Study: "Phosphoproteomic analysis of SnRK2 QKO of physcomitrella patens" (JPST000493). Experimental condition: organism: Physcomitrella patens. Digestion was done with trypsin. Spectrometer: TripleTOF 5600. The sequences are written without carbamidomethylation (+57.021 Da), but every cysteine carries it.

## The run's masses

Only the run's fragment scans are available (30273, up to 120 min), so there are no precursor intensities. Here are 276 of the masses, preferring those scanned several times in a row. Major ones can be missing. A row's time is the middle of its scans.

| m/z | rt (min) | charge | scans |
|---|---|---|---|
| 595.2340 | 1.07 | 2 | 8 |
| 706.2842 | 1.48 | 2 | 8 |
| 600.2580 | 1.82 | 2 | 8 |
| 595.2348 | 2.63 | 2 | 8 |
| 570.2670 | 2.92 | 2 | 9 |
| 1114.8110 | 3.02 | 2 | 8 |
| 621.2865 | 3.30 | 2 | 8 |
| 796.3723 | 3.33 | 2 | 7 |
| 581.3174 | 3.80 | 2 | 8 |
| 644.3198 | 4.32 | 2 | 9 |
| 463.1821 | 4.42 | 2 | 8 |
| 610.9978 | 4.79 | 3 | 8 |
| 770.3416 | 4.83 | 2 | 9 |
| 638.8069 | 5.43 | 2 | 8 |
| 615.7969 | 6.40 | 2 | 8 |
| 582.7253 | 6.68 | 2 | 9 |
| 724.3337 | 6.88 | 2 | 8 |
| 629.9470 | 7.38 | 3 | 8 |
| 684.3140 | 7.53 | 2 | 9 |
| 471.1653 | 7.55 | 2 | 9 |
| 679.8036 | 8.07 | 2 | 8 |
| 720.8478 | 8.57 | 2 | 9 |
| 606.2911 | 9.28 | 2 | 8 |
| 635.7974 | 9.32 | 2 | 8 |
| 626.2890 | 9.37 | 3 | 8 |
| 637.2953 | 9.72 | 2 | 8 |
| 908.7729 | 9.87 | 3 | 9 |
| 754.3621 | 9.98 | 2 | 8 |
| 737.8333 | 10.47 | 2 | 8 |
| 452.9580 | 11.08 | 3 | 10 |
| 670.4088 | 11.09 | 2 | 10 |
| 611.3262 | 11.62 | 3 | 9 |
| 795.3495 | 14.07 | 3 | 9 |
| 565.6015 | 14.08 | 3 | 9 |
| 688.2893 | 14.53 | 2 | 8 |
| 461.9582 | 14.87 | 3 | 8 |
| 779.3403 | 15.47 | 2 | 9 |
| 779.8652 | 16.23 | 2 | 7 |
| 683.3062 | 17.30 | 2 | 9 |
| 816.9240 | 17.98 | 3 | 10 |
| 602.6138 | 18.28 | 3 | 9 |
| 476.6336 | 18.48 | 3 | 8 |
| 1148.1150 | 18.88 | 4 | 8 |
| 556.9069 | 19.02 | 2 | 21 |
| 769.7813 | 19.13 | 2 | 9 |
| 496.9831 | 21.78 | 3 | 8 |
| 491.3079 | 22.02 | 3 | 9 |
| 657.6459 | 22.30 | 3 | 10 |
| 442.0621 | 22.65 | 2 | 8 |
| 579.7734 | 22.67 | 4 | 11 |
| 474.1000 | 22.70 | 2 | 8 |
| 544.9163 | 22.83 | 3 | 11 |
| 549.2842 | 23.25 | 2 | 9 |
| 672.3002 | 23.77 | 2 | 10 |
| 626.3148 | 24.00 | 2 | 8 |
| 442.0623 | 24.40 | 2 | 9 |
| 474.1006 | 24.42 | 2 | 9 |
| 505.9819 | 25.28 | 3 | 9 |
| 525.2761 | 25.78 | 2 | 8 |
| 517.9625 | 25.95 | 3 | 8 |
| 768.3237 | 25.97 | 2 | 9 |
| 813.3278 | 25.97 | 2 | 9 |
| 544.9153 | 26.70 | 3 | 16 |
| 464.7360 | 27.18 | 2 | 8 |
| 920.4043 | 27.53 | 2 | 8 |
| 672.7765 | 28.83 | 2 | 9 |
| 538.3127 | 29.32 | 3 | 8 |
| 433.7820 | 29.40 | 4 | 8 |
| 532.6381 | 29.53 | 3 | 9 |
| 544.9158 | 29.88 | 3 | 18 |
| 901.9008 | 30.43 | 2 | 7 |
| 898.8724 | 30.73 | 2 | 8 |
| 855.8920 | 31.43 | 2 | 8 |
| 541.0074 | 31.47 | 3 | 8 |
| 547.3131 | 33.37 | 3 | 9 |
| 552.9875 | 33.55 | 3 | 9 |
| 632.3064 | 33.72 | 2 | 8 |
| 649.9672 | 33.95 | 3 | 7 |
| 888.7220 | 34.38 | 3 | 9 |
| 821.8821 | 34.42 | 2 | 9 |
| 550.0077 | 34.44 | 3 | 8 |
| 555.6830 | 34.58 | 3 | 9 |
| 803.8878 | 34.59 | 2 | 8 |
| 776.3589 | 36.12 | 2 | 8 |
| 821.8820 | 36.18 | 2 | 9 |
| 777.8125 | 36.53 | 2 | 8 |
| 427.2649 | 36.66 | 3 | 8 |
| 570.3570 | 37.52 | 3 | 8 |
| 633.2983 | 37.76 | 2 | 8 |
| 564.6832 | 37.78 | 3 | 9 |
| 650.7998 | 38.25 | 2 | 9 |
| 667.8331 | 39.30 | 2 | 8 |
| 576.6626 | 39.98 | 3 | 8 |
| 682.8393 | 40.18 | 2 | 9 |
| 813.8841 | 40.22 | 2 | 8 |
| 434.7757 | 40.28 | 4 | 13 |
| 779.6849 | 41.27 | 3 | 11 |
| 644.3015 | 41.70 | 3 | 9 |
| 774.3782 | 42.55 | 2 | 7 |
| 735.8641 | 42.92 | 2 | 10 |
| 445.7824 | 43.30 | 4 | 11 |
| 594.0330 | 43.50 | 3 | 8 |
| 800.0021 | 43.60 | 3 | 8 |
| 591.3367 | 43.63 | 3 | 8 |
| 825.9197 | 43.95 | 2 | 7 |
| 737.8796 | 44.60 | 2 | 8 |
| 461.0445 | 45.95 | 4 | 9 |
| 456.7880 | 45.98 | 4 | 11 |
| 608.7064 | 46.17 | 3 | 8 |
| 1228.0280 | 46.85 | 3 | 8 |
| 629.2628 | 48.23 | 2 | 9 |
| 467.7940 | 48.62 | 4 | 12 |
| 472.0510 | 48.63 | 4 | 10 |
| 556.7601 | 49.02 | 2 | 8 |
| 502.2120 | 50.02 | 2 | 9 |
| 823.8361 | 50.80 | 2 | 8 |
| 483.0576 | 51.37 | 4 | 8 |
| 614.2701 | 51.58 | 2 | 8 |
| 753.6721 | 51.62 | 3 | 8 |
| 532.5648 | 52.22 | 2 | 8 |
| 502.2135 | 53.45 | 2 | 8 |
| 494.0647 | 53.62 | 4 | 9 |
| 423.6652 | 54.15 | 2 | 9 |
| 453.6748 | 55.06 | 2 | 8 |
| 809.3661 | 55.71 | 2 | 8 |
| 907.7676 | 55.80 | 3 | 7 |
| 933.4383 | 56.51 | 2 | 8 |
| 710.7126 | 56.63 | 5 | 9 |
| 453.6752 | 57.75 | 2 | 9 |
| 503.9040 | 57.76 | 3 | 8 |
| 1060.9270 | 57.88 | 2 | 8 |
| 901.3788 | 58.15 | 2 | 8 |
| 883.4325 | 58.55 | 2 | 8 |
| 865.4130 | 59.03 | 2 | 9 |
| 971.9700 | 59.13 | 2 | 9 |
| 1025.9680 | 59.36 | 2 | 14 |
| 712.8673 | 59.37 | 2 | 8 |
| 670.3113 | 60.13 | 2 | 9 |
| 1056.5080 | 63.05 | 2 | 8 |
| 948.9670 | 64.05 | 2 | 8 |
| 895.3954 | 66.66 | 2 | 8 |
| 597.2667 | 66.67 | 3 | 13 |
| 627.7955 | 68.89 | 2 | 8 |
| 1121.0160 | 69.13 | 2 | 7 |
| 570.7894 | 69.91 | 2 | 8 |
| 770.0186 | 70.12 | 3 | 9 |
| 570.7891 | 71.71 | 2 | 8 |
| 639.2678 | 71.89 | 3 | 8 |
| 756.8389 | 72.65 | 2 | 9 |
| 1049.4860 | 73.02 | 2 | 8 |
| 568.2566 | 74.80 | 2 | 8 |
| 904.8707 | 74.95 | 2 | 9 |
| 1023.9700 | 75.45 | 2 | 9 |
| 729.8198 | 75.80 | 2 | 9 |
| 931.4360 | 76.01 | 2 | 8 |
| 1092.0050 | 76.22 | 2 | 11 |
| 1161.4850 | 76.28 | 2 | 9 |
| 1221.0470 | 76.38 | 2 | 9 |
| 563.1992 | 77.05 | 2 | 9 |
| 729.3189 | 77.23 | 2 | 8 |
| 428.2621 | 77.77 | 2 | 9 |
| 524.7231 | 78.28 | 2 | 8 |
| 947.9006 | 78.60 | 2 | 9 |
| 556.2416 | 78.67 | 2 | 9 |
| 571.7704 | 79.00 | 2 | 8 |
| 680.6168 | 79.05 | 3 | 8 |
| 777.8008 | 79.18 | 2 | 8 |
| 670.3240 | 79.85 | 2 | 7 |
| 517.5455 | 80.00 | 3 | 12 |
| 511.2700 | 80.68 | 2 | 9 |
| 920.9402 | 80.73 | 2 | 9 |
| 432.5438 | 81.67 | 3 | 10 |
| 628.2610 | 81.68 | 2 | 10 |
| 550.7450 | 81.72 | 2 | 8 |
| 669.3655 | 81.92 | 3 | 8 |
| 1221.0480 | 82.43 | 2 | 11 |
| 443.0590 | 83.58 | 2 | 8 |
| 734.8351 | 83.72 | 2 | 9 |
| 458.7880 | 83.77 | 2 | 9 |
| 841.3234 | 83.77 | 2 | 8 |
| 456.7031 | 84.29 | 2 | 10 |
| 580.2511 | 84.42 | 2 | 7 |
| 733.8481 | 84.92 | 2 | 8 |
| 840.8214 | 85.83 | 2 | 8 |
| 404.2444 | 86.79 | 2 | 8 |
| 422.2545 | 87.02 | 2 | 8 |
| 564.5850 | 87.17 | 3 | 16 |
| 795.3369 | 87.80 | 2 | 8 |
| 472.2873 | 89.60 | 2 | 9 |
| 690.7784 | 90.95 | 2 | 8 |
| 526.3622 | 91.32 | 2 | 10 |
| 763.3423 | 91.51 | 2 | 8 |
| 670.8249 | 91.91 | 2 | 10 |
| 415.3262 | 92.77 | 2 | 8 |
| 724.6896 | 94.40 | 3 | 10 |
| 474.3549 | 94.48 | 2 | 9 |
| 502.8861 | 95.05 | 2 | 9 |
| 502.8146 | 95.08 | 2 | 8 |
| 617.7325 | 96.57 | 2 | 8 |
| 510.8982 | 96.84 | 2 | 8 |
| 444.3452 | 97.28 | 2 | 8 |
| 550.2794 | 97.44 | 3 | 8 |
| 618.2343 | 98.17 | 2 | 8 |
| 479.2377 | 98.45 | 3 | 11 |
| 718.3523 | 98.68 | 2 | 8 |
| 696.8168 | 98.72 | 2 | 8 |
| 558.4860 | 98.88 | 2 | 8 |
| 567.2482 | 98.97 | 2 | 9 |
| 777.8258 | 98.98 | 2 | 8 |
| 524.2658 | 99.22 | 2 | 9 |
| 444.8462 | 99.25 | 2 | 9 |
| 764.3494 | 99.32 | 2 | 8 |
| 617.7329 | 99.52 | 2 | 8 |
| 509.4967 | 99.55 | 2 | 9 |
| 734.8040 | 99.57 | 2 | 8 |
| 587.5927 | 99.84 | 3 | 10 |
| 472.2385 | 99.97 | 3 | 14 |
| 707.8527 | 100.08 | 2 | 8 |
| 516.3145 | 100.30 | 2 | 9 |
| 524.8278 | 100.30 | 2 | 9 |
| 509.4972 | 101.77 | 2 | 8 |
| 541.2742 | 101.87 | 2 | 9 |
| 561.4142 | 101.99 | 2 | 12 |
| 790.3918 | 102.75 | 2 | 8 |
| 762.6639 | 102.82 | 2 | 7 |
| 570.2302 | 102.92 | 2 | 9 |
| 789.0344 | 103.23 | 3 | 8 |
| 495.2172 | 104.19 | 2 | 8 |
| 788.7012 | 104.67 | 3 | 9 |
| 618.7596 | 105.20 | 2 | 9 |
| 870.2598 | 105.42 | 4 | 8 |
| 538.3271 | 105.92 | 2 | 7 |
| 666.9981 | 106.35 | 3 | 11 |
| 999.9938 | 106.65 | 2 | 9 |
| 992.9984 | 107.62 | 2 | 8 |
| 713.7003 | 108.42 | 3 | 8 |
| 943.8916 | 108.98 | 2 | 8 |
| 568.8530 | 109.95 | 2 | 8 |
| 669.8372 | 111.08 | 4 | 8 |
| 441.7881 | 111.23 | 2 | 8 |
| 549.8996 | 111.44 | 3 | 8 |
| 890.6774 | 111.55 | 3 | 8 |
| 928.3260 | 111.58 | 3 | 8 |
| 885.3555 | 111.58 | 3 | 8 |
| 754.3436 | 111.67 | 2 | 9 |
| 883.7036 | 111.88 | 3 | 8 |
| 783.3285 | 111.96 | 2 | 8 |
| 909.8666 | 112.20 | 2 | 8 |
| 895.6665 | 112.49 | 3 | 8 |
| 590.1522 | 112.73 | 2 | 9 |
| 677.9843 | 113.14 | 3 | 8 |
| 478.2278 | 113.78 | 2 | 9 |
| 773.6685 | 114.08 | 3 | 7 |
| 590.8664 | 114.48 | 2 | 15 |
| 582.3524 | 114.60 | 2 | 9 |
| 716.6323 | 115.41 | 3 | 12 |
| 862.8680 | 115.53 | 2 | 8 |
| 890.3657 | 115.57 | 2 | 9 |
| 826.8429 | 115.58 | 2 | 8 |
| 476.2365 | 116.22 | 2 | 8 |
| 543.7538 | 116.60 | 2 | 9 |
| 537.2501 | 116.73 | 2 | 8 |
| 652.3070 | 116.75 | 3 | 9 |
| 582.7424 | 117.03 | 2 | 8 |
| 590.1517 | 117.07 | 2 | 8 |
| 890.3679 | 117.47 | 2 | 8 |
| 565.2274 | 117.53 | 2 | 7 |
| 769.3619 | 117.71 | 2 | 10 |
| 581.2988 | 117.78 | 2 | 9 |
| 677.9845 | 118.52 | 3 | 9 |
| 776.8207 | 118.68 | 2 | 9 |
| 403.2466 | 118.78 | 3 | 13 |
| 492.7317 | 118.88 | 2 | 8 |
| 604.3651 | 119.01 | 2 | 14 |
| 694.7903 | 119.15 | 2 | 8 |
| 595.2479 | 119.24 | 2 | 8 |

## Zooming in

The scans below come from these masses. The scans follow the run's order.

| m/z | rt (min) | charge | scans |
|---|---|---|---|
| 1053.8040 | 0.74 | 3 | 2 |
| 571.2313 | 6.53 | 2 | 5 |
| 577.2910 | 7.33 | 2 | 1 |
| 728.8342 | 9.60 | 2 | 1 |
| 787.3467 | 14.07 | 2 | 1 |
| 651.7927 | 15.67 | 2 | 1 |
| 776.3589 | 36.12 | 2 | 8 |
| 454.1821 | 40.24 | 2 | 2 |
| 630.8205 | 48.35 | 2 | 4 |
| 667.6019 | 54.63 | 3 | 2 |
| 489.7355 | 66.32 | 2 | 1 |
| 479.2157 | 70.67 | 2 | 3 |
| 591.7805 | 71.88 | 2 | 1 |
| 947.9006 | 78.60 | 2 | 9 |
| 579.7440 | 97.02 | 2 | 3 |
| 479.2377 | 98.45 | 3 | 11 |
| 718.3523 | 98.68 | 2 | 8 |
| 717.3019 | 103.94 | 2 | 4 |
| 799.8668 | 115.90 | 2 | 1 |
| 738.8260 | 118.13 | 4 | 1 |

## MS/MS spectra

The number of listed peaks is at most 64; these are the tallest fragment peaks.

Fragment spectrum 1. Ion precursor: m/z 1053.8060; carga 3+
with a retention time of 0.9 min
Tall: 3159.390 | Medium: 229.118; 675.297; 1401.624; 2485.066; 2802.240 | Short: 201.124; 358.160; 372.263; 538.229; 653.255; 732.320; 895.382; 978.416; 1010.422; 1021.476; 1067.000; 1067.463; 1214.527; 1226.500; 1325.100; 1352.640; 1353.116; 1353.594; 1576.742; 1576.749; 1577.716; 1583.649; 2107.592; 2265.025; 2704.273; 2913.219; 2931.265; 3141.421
Candidates: {"VEEPGYGYDQQTSEPTSLESGTQHS[+79.9663]PKK": "60%", "VEEPGYGYDQQTSEPTSLES[+79.9663]GTQHSPKK": "10%", "VEEPGYGYDQQTSEPTSLESGT[+79.9663]QHSPKK": "5%", "VEEPGYGYDQQTSEPTS[+79.9663]LESGTQHSPKK": "5%"}
Localization is not certain.
Fragment assignments under the best match:
  201.124 a2+
  229.118 b2+
  358.160 b3+
  372.263 y3+
  538.229 PGYGY internal
  653.255 PGYGYD internal
  675.297 b6+
  732.320 b7+
  895.382 b8+
  1010.422 b9+
  1214.527 y21++
  1352.640 y25-H3PO4++
  1353.116 y24++
  1401.624 y25++
  1576.742 y14+
  1583.649 b14+
  2265.025 y20+
  2485.066 y22+
  2704.273 y25-H3PO4+
  2802.240 y25+
  2913.219 y26-H2O+
  2931.265 y26+
  3159.390 p+

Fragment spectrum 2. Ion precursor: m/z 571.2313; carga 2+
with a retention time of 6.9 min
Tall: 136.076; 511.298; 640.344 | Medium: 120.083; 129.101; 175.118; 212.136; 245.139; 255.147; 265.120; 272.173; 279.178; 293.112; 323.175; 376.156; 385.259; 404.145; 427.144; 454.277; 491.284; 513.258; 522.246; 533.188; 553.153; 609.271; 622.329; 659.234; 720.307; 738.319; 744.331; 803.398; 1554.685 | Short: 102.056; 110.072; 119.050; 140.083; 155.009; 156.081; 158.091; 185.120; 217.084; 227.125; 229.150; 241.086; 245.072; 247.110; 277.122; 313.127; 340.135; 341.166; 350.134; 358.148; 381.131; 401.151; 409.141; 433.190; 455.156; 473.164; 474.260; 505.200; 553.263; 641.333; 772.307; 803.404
Candidates: {"[-17.0265]-QEYEGS[+79.9663]LPR": "99%"}
Fragment assignments:
  102.056 E immonium
  136.076 Y immonium
  158.091 y1-NH3+
  175.118 y1+
  241.086 b2+
  255.147 y2-NH3+
  265.120 EY-CO internal
  272.173 y2+
  293.112 EY internal
  350.134 YEG internal
  376.156 a3+
  385.259 y3+
  404.145 b3+
  454.277 y4-H3PO4+
  511.298 y5-H3PO4+
  522.246 p-H3PO4++
  533.188 b4+
  609.271 y5+
  640.344 y6-H3PO4+
  659.234 b6-H3PO4+
  720.307 y6-H2O+
  738.319 y6+
  772.307 b7-H3PO4+
  803.404 y7-H3PO4+

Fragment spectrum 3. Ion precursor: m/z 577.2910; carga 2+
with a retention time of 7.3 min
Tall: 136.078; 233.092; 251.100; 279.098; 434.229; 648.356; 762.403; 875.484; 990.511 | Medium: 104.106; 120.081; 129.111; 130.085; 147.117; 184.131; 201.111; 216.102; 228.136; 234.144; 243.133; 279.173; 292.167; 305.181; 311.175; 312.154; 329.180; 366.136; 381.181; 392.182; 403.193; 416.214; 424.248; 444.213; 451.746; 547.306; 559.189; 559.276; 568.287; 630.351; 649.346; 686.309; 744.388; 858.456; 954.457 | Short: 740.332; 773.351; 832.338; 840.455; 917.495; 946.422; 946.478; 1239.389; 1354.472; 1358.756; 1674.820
Candidates: {"YDLNTIEASK": "99%"}
Fragment assignments:
  130.085 y1-NH3+
  136.078 Y immonium
  228.136 LN internal
  234.144 y2+
  243.133 IE internal
  251.100 a2+
  279.098 b2+
  305.181 y3+
  329.180 LNT internal
  392.182 b3+
  416.214 y4-H2O+
  434.229 y4+
  547.306 y5+
  568.287 p-H2O++
  630.351 y6-H2O+
  648.356 y6+
  744.388 y7-H2O+
  762.403 y7+
  858.456 y8-NH3+
  875.484 y8+
  990.511 y9+

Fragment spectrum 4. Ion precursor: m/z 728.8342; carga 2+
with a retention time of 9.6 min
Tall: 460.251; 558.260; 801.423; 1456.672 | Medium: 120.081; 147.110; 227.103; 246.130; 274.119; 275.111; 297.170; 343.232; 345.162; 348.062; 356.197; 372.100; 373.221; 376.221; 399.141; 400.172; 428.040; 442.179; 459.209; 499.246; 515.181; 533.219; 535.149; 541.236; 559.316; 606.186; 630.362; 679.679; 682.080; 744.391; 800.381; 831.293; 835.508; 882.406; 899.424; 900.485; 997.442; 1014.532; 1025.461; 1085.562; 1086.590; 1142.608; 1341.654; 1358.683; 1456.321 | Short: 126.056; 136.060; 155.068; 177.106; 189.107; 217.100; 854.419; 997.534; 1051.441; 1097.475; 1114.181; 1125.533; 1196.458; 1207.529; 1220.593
Candidates: {"S[+79.9663]FGANVGNAVSPTR": "99%"}
Fragment assignments:
  120.081 F immonium
  217.100 b2-H3PO4+
  274.119 b3-H3PO4+
  345.162 b4-H3PO4+
  356.197 y3-NH3+
  372.100 b3+
  373.221 y3+
  460.251 y4+
  558.260 b6-H3PO4+
  559.316 y5+
  630.362 y6+
  744.391 y7+
  800.381 b9-H3PO4+
  801.423 y8+
  899.424 b10-H3PO4+
  900.485 y9+
  1014.532 y10+
  1085.562 y11+
  1142.608 y12+

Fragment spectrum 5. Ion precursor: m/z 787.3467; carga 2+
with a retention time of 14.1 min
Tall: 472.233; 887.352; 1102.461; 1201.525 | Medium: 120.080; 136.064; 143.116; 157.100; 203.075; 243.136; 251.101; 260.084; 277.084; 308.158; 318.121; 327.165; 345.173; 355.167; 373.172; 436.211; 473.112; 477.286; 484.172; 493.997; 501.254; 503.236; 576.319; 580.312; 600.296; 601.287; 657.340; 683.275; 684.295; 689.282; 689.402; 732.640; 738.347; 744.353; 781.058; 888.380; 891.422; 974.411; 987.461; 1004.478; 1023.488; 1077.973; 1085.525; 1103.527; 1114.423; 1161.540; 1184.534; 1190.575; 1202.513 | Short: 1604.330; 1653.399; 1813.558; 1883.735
Candidates: {"SDGIVGASGFGGSS[+79.9663]PAK": "70%", "SDGIVGASGFGGS[+79.9663]SPAK": "30%"}
Localization is not certain.
Fragment assignments under the best match:
  120.080 F immonium
  260.084 b3+
  355.167 b4-H2O+
  373.172 b4+
  472.233 b5+
  600.296 b7+
  683.275 y7+
  738.347 p-H3PO4++
  744.353 b9+
  887.352 y9+
  891.422 b10+
  974.411 y10+
  987.461 b12-H2O+
  1004.478 y12-H3PO4+
  1102.461 y12+
  1103.527 y13-H3PO4+
  1161.540 b14-H3PO4+
  1201.525 y13+

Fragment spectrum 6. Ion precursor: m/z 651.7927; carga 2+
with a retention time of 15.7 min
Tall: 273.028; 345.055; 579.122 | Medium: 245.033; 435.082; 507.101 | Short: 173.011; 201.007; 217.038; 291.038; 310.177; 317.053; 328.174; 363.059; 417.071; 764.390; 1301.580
Candidates: {"NS[+79.9663]SGLPSYEIR": "30%", "NSS[+79.9663]GLPSYEIR": "30%"}
Localization is not certain.
Fragment assignments under the best match:
  764.390 y6+

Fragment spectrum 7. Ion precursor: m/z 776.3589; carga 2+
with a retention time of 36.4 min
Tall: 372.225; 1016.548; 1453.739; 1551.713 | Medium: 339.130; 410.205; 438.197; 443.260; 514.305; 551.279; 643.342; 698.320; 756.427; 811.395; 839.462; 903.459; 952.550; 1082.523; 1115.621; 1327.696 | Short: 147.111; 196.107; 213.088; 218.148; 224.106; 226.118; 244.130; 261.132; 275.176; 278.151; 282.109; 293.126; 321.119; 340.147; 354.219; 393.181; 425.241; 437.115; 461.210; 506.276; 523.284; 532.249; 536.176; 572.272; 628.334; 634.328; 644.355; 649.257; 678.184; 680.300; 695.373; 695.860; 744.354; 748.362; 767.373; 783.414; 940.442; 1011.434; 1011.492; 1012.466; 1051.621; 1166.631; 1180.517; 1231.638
Candidates: {"GS[+79.9663]PDVLM[+15.9949]IEAAPGAK": "99%"}
Fragment assignments:
  147.111 y1+
  213.088 PD internal
  218.148 y2+
  224.106 b3-H3PO4+
  226.118 APG internal
  275.176 y3+
  339.130 b4-H3PO4+
  372.225 y4+
  425.241 PDVL internal
  437.115 b4+
  438.197 b5-H3PO4+
  443.260 y5+
  461.210 M[+15.9949]IEA internal
  514.305 y6+
  536.176 b5+
  551.279 b6-H3PO4+
  572.272 PDVLM[+15.9949] internal
  643.342 y7+
  649.257 b6+
  698.320 b7-H3PO4+
  756.427 y8+
  811.395 b8-H3PO4+
  839.462 y9-CH4SO+
  903.459 y9+
  940.442 b9-H3PO4+
  952.550 y10-CH4SO+
  1011.492 b10-H3PO4+
  1016.548 y10+
  1051.621 y11-CH4SO+
  1082.523 b11-H3PO4+
  1115.621 y11+
  1180.517 b11+
  1327.696 y13+
  1551.713 p+

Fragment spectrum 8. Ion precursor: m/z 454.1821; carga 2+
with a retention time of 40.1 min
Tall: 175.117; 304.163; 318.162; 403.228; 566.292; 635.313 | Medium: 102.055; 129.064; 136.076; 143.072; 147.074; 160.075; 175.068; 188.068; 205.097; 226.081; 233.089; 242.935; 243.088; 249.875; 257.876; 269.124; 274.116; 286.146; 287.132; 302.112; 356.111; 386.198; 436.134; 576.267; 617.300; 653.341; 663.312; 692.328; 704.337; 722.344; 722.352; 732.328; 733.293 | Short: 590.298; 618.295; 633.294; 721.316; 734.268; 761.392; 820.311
Candidates: {"SSS[+79.9663]YVER": "99%"}
Fragment assignments:
  102.055 E immonium
  136.076 Y immonium
  147.074 a2+
  175.068 b2+
  175.117 y1+
  286.146 y2-H2O+
  287.132 y2-NH3+
  304.163 y2+
  318.162 y5-H3PO4++
  386.198 y3-NH3+
  403.228 y3+
  566.292 y4+
  635.313 y5-H3PO4+
  722.344 y6-H3PO4+
  733.293 y5+
  820.311 y6+

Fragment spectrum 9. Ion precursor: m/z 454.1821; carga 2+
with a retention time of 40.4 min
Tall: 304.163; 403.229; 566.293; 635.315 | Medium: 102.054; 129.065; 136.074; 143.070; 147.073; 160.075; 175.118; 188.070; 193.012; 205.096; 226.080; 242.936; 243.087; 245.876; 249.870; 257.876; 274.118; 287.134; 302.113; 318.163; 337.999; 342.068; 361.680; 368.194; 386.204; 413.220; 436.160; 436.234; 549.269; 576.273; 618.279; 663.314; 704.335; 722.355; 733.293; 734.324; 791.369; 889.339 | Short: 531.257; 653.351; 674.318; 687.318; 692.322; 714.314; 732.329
The same precursor as scan 8 and at about the same time. Recurring here: scan 8's y1+, y2+, y3+, y4+ and y5+.
Candidates: {"SSS[+79.9663]YVER": "99%"}
Fragment assignments:
  102.054 E immonium
  136.074 Y immonium
  175.118 y1+
  287.134 y2-NH3+
  304.163 y2+
  318.163 y5-H3PO4++
  342.068 b3+
  361.680 y6-H3PO4++
  386.204 y3-NH3+
  403.229 y3+
  549.269 y4-NH3+
  566.293 y4+
  635.315 y5-H3PO4+
  722.355 y6-H3PO4+
  733.293 y5+

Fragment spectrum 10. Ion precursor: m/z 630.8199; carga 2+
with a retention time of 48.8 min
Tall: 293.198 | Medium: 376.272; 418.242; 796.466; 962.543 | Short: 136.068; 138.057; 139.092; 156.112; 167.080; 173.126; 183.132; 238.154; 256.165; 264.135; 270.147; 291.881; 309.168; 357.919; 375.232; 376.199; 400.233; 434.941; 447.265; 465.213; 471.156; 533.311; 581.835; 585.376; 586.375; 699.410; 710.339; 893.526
Candidates: {"SLS[+79.9663]PPNPLTVR": "90%", "S[+79.9663]LSPPNPLTVR": "10%"}
Localization is not certain.
Fragment assignments under the best match:
  173.126 a2+
  270.147 b3-H3PO4+
  375.232 y3+
  447.265 y8++
  581.835 p-H3PO4++
  585.376 y5+
  699.410 y6+
  796.466 y7+
  893.526 y8+
  962.543 y9-H3PO4+

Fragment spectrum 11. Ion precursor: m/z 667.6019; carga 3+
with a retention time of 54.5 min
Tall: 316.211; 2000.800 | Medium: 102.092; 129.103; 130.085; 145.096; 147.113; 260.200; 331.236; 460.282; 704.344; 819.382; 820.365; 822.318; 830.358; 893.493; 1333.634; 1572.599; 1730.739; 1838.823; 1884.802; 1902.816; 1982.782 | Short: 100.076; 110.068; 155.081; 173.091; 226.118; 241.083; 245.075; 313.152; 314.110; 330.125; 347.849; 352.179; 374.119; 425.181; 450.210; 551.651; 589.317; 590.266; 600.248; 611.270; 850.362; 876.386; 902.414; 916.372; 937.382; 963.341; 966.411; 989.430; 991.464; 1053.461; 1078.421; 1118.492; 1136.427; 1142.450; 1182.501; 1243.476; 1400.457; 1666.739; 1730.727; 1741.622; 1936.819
Candidates: {"ATAS[+79.9663]HRDESM[+15.9949]DDEEALK": "95%"}
Fragment assignments:
  129.103 y1-H2O+
  130.085 y1-NH3+
  145.096 a2+
  147.113 y1+
  155.081 b2-H2O+
  173.091 b2+
  226.118 b3-H2O+
  260.200 y2+
  313.152 b4-H3PO4+
  331.236 y3+
  450.210 b5-H3PO4+
  460.282 y4+
  589.317 y5+
  600.248 b11-H3PO4++
  704.344 y6+
  819.382 y7+
  822.318 b15-H3PO4++
  830.358 y14-H3PO4++
  902.414 y8-CH4SO+
  966.411 y8+
  1053.461 y9+
  1118.492 y10-CH4SO+
  1182.501 y10+
  1572.599 b14-H3PO4+
  1730.727 y15-H3PO4+
  1741.622 b15+
  2000.800 p+

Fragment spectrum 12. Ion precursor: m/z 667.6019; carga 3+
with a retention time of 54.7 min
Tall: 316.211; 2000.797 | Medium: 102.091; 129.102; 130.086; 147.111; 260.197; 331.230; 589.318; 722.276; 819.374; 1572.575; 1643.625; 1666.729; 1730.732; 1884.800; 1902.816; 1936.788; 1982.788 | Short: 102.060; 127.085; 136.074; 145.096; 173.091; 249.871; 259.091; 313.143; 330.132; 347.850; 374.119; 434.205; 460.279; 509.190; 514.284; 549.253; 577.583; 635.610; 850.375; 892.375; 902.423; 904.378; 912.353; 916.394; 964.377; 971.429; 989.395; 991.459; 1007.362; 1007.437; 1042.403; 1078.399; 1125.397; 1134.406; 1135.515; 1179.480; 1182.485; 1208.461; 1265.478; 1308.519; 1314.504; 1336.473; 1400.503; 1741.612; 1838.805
Same precursor as scan 11 and at about the same time. Recurring here: that scan's b15+, y1+, y2+, y3+, y4+, y5+, y7+ and y10+.
Candidates: {"ATAS[+79.9663]HRDESM[+15.9949]DDEEALK": "90%"}
Fragment assignments:
  129.102 y1-H2O+
  130.086 y1-NH3+
  145.096 a2+
  147.111 y1+
  173.091 b2+
  260.197 y2+
  330.132 EEA internal
  331.230 y3+
  374.119 DEE internal
  460.279 y4+
  509.190 b9-H2O++
  589.318 y5+
  722.276 b13-H3PO4++
  819.374 y7+
  850.375 b8-H3PO4+
  916.394 y16-H3PO4++
  1182.485 y10+
  1314.504 b12-H3PO4+
  1572.575 b14-H3PO4+
  1643.625 b15-H3PO4+
  1730.732 y15-H3PO4+
  1741.612 b15+
  2000.797 p+

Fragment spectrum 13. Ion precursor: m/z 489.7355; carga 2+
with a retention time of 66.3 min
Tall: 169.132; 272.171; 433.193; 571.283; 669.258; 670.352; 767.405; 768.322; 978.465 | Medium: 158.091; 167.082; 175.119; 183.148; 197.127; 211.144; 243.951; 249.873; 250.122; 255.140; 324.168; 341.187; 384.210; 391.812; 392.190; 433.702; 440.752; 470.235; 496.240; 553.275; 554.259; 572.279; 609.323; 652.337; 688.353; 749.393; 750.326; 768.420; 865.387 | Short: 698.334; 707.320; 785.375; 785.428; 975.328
Candidates: {"IPVTES[+79.9663]PR": "99%"}
Fragment assignments:
  158.091 y1-NH3+
  169.132 PV-CO internal
  175.119 y1+
  183.148 a2+
  197.127 PV internal
  211.144 b2+
  272.171 y2+
  433.193 y7++
  470.235 y4-H3PO4+
  571.283 y5-H3PO4+
  609.323 b6-H3PO4+
  669.258 y5+
  670.352 y6-H3PO4+
  767.405 y7-H3PO4+
  768.322 y6+
  865.387 y7+
  978.465 p+

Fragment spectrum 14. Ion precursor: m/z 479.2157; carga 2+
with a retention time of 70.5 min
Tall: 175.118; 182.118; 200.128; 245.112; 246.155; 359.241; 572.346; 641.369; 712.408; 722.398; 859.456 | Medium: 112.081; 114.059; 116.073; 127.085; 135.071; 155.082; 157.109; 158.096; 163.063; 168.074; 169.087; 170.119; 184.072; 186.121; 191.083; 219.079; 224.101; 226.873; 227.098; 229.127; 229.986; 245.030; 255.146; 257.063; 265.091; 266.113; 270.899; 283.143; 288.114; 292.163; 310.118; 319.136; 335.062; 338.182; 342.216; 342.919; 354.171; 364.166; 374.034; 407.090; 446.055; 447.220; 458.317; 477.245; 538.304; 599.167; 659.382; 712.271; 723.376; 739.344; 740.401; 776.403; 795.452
Candidates: {"M[+15.9949]AS[+79.9663]NVLAR": "99%"}
Fragment assignments:
  155.082 b2-CH4SO+
  157.109 y1-H2O+
  175.118 y1+
  191.083 a2+
  219.079 b2+
  229.127 y2-NH3+
  246.155 y2+
  342.216 y3-NH3+
  359.241 y3+
  458.317 y4+
  572.346 y5+
  641.369 y6-H3PO4+
  712.271 b6+
  712.408 y7-H3PO4+
  739.344 y6+

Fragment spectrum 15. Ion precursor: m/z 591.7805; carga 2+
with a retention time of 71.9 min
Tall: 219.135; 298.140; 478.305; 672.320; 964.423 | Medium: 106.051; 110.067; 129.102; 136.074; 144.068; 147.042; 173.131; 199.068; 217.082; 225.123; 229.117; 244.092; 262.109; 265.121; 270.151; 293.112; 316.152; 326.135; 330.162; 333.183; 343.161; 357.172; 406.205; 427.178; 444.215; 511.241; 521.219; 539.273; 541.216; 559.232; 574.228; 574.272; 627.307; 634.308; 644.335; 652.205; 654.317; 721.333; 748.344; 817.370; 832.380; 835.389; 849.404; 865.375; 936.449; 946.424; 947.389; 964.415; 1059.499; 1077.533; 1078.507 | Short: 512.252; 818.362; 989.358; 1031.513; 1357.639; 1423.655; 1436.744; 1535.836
Candidates: {"DTVQDLYELS": "99%"}
Fragment assignments:
  106.051 y1+
  136.074 Y immonium
  199.068 b2-H2O+
  217.082 b2+
  219.135 y2+
  244.092 QD internal
  265.121 YE-CO internal
  293.112 YE internal
  298.140 b3-H2O+
  316.152 b3+
  330.162 y3-H2O+
  343.161 VQD internal
  427.178 b4-NH3+
  444.215 b4+
  511.241 y4+
  541.216 b5-H2O+
  559.232 b5+
  654.317 b6-H2O+
  672.320 b6+
  721.333 y6-H2O+
  817.370 b7-H2O+
  818.362 b7-NH3+
  835.389 b7+
  849.404 y7-H2O+
  946.424 b8-H2O+
  947.389 b8-NH3+
  964.423 b8+
  1059.499 b9-H2O+

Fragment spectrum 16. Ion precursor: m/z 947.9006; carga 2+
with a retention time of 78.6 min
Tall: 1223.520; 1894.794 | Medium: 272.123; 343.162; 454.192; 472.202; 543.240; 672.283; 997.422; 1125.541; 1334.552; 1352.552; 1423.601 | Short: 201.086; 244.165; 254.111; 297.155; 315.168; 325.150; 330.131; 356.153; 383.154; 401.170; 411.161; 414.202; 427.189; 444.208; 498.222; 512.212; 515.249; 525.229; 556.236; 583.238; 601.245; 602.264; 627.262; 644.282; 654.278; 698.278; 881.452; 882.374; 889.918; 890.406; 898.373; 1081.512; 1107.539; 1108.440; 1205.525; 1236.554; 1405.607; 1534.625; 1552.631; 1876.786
Candidates: {"EAAAEAEPEPTTDATS[+79.9663]PK": "98%"}
Fragment assignments:
  201.086 b2+
  244.165 y2+
  254.111 b3-H2O+
  272.123 b3+
  325.150 b4-H2O+
  330.131 EAE internal
  343.162 b4+
  411.161 y3+
  444.208 a5+
  454.192 b5-H2O+
  472.202 b5+
  512.212 y4+
  525.229 b6-H2O+
  543.240 b6+
  583.238 y5+
  644.282 a7+
  654.278 b7-H2O+
  672.283 b7+
  698.278 y6+
  882.374 y8-H2O+
  898.373 b9+
  997.422 y9+
  1108.440 y10-H2O+
  1125.541 y11-H3PO4+
  1205.525 y11-H2O+
  1223.520 y11+
  1334.552 y12-H2O+
  1352.552 y12+
  1405.607 y13-H2O+
  1423.601 y13+
  1534.625 y14-H2O+
  1552.631 y14+
  1894.794 p+

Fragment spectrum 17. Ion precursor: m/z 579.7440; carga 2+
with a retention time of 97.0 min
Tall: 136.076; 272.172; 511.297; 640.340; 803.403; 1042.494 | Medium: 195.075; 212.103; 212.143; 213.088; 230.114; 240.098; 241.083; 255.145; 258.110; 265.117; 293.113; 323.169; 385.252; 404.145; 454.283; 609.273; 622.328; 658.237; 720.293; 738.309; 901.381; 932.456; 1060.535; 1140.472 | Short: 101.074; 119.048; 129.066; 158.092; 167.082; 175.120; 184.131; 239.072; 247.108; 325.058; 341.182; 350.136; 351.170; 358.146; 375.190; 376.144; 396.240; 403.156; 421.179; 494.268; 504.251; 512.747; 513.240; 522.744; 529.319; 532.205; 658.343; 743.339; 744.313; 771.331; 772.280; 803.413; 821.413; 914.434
Compared with scan 2, the neutral mass is about 17.03 Da heavier. The peaks in common include scan 2's y1+, y2+, y3+, y5+ and y6+. Moved by the same mass: that scan's b2+ to 258.110, b3+ to 421.179.
Candidates: {"QEYEGS[+79.9663]LPR": "99%"}
Fragment assignments:
  136.076 Y immonium
  158.092 y1-NH3+
  175.120 y1+
  230.114 a2+
  240.098 b2-H2O+
  241.083 b2-NH3+
  255.145 y2-NH3+
  258.110 b2+
  265.117 EY-CO internal
  272.172 y2+
  293.113 EY internal
  350.136 YEG internal
  385.252 y3+
  403.156 b3-H2O+
  404.145 b3-NH3+
  421.179 b3+
  454.283 y4-H3PO4+
  511.297 y5-H3PO4+
  532.205 b4-H2O+
  609.273 y5+
  640.340 y6-H3PO4+
  720.293 y6-H2O+
  738.309 y6+
  803.403 y7-H3PO4+
  901.381 y7+
  932.456 y8-H3PO4+

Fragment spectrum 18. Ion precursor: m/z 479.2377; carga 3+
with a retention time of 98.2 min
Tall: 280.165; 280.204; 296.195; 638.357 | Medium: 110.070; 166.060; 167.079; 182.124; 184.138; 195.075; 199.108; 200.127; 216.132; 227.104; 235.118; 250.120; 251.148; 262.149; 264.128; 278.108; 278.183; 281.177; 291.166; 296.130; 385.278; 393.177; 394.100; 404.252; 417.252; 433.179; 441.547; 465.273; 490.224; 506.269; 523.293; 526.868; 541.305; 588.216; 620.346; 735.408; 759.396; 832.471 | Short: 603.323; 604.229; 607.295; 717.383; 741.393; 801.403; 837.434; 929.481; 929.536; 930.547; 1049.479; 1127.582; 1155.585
Candidates: {"IPES[+79.9663]PPPPHLGSK": "99%"}
Fragment assignments:
  110.070 H immonium
  216.132 y2-H2O+
  262.149 y5-H2O++
  291.166 y3+
  394.100 PES[+79.9663] internal
  404.252 y4+
  506.269 b5-H3PO4+
  523.293 y5-H2O+
  541.305 y5+
  603.323 b6-H3PO4+
  604.229 b5+
  620.346 y6-H2O+
  638.357 y6+
  735.408 y7+
  832.471 y8+
  929.536 y9+
  1127.582 y11-H3PO4+

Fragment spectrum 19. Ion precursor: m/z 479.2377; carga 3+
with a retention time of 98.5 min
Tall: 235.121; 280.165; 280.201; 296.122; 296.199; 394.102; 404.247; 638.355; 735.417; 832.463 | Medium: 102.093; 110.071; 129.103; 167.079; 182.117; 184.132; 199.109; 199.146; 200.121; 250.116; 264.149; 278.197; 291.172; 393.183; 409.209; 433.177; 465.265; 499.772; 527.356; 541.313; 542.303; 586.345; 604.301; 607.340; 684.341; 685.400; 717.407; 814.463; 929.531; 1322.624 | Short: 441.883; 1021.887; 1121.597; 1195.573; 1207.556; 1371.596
The same precursor as scan 18 and at about the same time. Recurring here: scan 18's y4+, y5+, y6+, y7+, y8+ and y9+.
Candidates: {"IPES[+79.9663]PPPPHLGSK": "99%"}
Fragment assignments:
  110.071 H immonium
  129.103 y1-H2O+
  394.102 PES[+79.9663] internal
  404.247 y4+
  409.209 b4-H3PO4+
  465.265 y9++
  499.772 y10-H3PO4++
  541.313 y5+
  638.355 y6+
  717.407 y7-H2O+
  735.417 y7+
  814.463 y8-H2O+
  832.463 y8+
  929.531 y9+
  1207.556 y11-H2O+
  1322.624 y12+

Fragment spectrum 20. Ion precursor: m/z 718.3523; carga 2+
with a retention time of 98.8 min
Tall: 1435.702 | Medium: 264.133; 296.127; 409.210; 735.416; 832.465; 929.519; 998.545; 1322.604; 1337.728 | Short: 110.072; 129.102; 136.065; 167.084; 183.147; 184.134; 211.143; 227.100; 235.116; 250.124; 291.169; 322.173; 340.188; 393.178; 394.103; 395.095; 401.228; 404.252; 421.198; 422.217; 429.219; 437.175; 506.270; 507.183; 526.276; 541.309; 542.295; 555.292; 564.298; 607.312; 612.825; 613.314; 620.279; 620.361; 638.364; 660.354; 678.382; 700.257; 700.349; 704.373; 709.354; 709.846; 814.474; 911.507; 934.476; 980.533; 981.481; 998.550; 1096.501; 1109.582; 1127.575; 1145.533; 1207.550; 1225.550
Same neutral mass as scan 18, in a different charge state. Recurring here: scan 18's y3+, y4+, y5+, y6+, y7+, y8+ and y9+.
Candidates: {"IPES[+79.9663]PPPPHLGSK": "99%"}
Fragment assignments:
  110.072 H immonium
  129.102 y1-H2O+
  183.147 a2+
  211.143 b2+
  291.169 y3+
  322.173 b3-H2O+
  340.188 b3+
  394.103 PES[+79.9663] internal
  404.252 y4+
  409.210 b4-H3PO4+
  506.270 b5-H3PO4+
  507.183 b4+
  526.276 PPPPH internal
  541.309 y5+
  564.298 y11-H3PO4++
  612.825 y12-H3PO4++
  620.361 y6-H2O+
  638.364 y6+
  709.354 p-H2O++
  709.846 p-NH3++
  735.416 y7+
  832.465 y8+
  911.507 y9-H2O+
  929.519 y9+
  934.476 b9-H3PO4+
  998.545 y10-H3PO4+
  1096.501 y10+
  1127.575 y11-H3PO4+
  1145.533 b10+
  1207.550 y11-H2O+
  1225.550 y11+
  1322.604 y12+
  1435.702 p+

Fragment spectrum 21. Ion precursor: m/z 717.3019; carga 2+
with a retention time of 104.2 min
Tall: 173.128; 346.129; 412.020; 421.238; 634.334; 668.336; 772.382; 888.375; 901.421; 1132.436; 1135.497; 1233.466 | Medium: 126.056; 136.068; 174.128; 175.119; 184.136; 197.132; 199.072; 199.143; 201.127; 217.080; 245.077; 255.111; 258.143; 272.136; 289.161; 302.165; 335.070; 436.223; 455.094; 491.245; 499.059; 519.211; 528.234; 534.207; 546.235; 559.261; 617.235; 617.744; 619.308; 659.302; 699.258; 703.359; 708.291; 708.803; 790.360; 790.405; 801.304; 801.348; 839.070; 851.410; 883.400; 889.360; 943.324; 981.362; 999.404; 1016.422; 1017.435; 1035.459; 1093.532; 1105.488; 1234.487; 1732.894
Candidates: {"SITDESS[+79.9663]PTFNR": "90%", "SITDES[+79.9663]SPTFNR": "5%"}
Localization is not certain.
Fragment assignments under the best match:
  173.128 a2+
  175.119 y1+
  199.072 TD-H2O internal
  201.127 b2+
  217.080 TD internal
  245.077 DE internal
  272.136 y2-NH3+
  289.161 y2+
  302.165 b3+
  436.223 y3+
  528.234 b5-H2O+
  546.235 b5+
  617.235 y10++
  634.334 y5+
  703.359 y6-H3PO4+
  708.291 p-H2O++
  888.375 y7+
  999.404 y8-H2O+
  1132.436 y9+
  1135.497 y10-H3PO4+
  1233.466 y10+

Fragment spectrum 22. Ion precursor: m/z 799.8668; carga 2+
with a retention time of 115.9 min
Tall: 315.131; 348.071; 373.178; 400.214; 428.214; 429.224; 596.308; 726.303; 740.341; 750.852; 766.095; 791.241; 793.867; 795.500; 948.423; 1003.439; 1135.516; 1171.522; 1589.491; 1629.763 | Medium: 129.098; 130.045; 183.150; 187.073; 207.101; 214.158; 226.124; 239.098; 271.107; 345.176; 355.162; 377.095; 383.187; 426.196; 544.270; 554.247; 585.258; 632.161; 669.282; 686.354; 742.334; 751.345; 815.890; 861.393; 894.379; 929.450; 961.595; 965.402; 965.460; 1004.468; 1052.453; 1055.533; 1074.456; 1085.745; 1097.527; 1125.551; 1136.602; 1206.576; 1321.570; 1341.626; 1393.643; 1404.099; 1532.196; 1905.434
Candidates: {"DAAGLPAPQEANADAST": "99%"}
Fragment assignments:
  187.073 b2+
  207.101 y2+
  315.131 b4+
  355.162 PQE internal
  426.196 APQE internal
  428.214 b5+
  596.308 b7+
  1003.439 y10+
  1004.468 b11-NH3+
  1074.456 y11+
  1135.516 b12+
  1171.522 y12+
  1206.576 b13+
  1341.626 y14+

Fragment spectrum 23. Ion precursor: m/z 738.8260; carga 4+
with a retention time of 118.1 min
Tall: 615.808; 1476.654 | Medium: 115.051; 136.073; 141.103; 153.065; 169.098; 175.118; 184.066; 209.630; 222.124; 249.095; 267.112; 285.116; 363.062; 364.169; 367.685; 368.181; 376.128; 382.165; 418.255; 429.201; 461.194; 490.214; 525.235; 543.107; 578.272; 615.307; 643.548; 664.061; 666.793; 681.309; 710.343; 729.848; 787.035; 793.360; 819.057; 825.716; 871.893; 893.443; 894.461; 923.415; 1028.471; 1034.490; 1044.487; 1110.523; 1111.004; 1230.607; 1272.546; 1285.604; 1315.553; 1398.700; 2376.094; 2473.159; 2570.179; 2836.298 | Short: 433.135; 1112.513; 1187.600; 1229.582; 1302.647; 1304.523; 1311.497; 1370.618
Candidates: {"GGST[+79.9663]PPPAYEEAVQRPAADEDSNDSRR": "55%", "GGS[+79.9663]TPPPAYEEAVQRPAADEDSNDSRR": "30%"}
Localization is not certain.
Fragment assignments under the best match:
  115.051 b2+
  136.073 Y immonium
  175.118 y1+
  209.630 y3++
  285.116 b4-H3PO4+
  367.685 y6++
  376.128 T[+79.9663]PP internal
  382.165 b5-H3PO4+
  418.255 y3+
  429.201 EEAV internal
  666.793 y12++
  1285.604 y23++
  1315.553 y12-NH3+
  1370.618 y25-H3PO4++
  1476.654 p++
  2376.094 y21+
  2473.159 y22+
  2570.179 y23+

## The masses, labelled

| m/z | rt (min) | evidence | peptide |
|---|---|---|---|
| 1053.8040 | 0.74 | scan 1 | VEEPGYGYDQQTSEPTSLESGTQHS[+79.9663]PKK (site uncertain) |
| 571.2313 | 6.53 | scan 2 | [-17.0265]-QEYEGS[+79.9663]LPR |
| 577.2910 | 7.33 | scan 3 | YDLNTIEASK |
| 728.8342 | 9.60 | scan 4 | S[+79.9663]FGANVGNAVSPTR |
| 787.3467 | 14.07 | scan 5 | SDGIVGASGFGGSS[+79.9663]PAK (site uncertain) |
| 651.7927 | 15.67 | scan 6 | NS[+79.9663]SGLPSYEIR (only a guess) |
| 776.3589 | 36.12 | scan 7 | GS[+79.9663]PDVLM[+15.9949]IEAAPGAK |
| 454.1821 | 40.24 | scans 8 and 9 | SSS[+79.9663]YVER |
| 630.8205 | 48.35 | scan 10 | SLS[+79.9663]PPNPLTVR (site uncertain) |
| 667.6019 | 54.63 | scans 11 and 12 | ATAS[+79.9663]HRDESM[+15.9949]DDEEALK |
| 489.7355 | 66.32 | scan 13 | IPVTES[+79.9663]PR |
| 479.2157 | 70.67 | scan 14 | M[+15.9949]AS[+79.9663]NVLAR |
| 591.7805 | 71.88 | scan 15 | DTVQDLYELS |
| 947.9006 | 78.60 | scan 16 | EAAAEAEPEPTTDATS[+79.9663]PK |
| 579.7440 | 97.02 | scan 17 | QEYEGS[+79.9663]LPR |
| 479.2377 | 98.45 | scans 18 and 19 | IPES[+79.9663]PPPPHLGSK |
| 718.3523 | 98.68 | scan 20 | IPES[+79.9663]PPPPHLGSK |
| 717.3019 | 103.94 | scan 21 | SITDESS[+79.9663]PTFNR (site uncertain) |
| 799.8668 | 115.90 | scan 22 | DAAGLPAPQEANADAST |
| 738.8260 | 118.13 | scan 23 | GGST[+79.9663]PPPAYEEAVQRPAADEDSNDSRR (site uncertain) |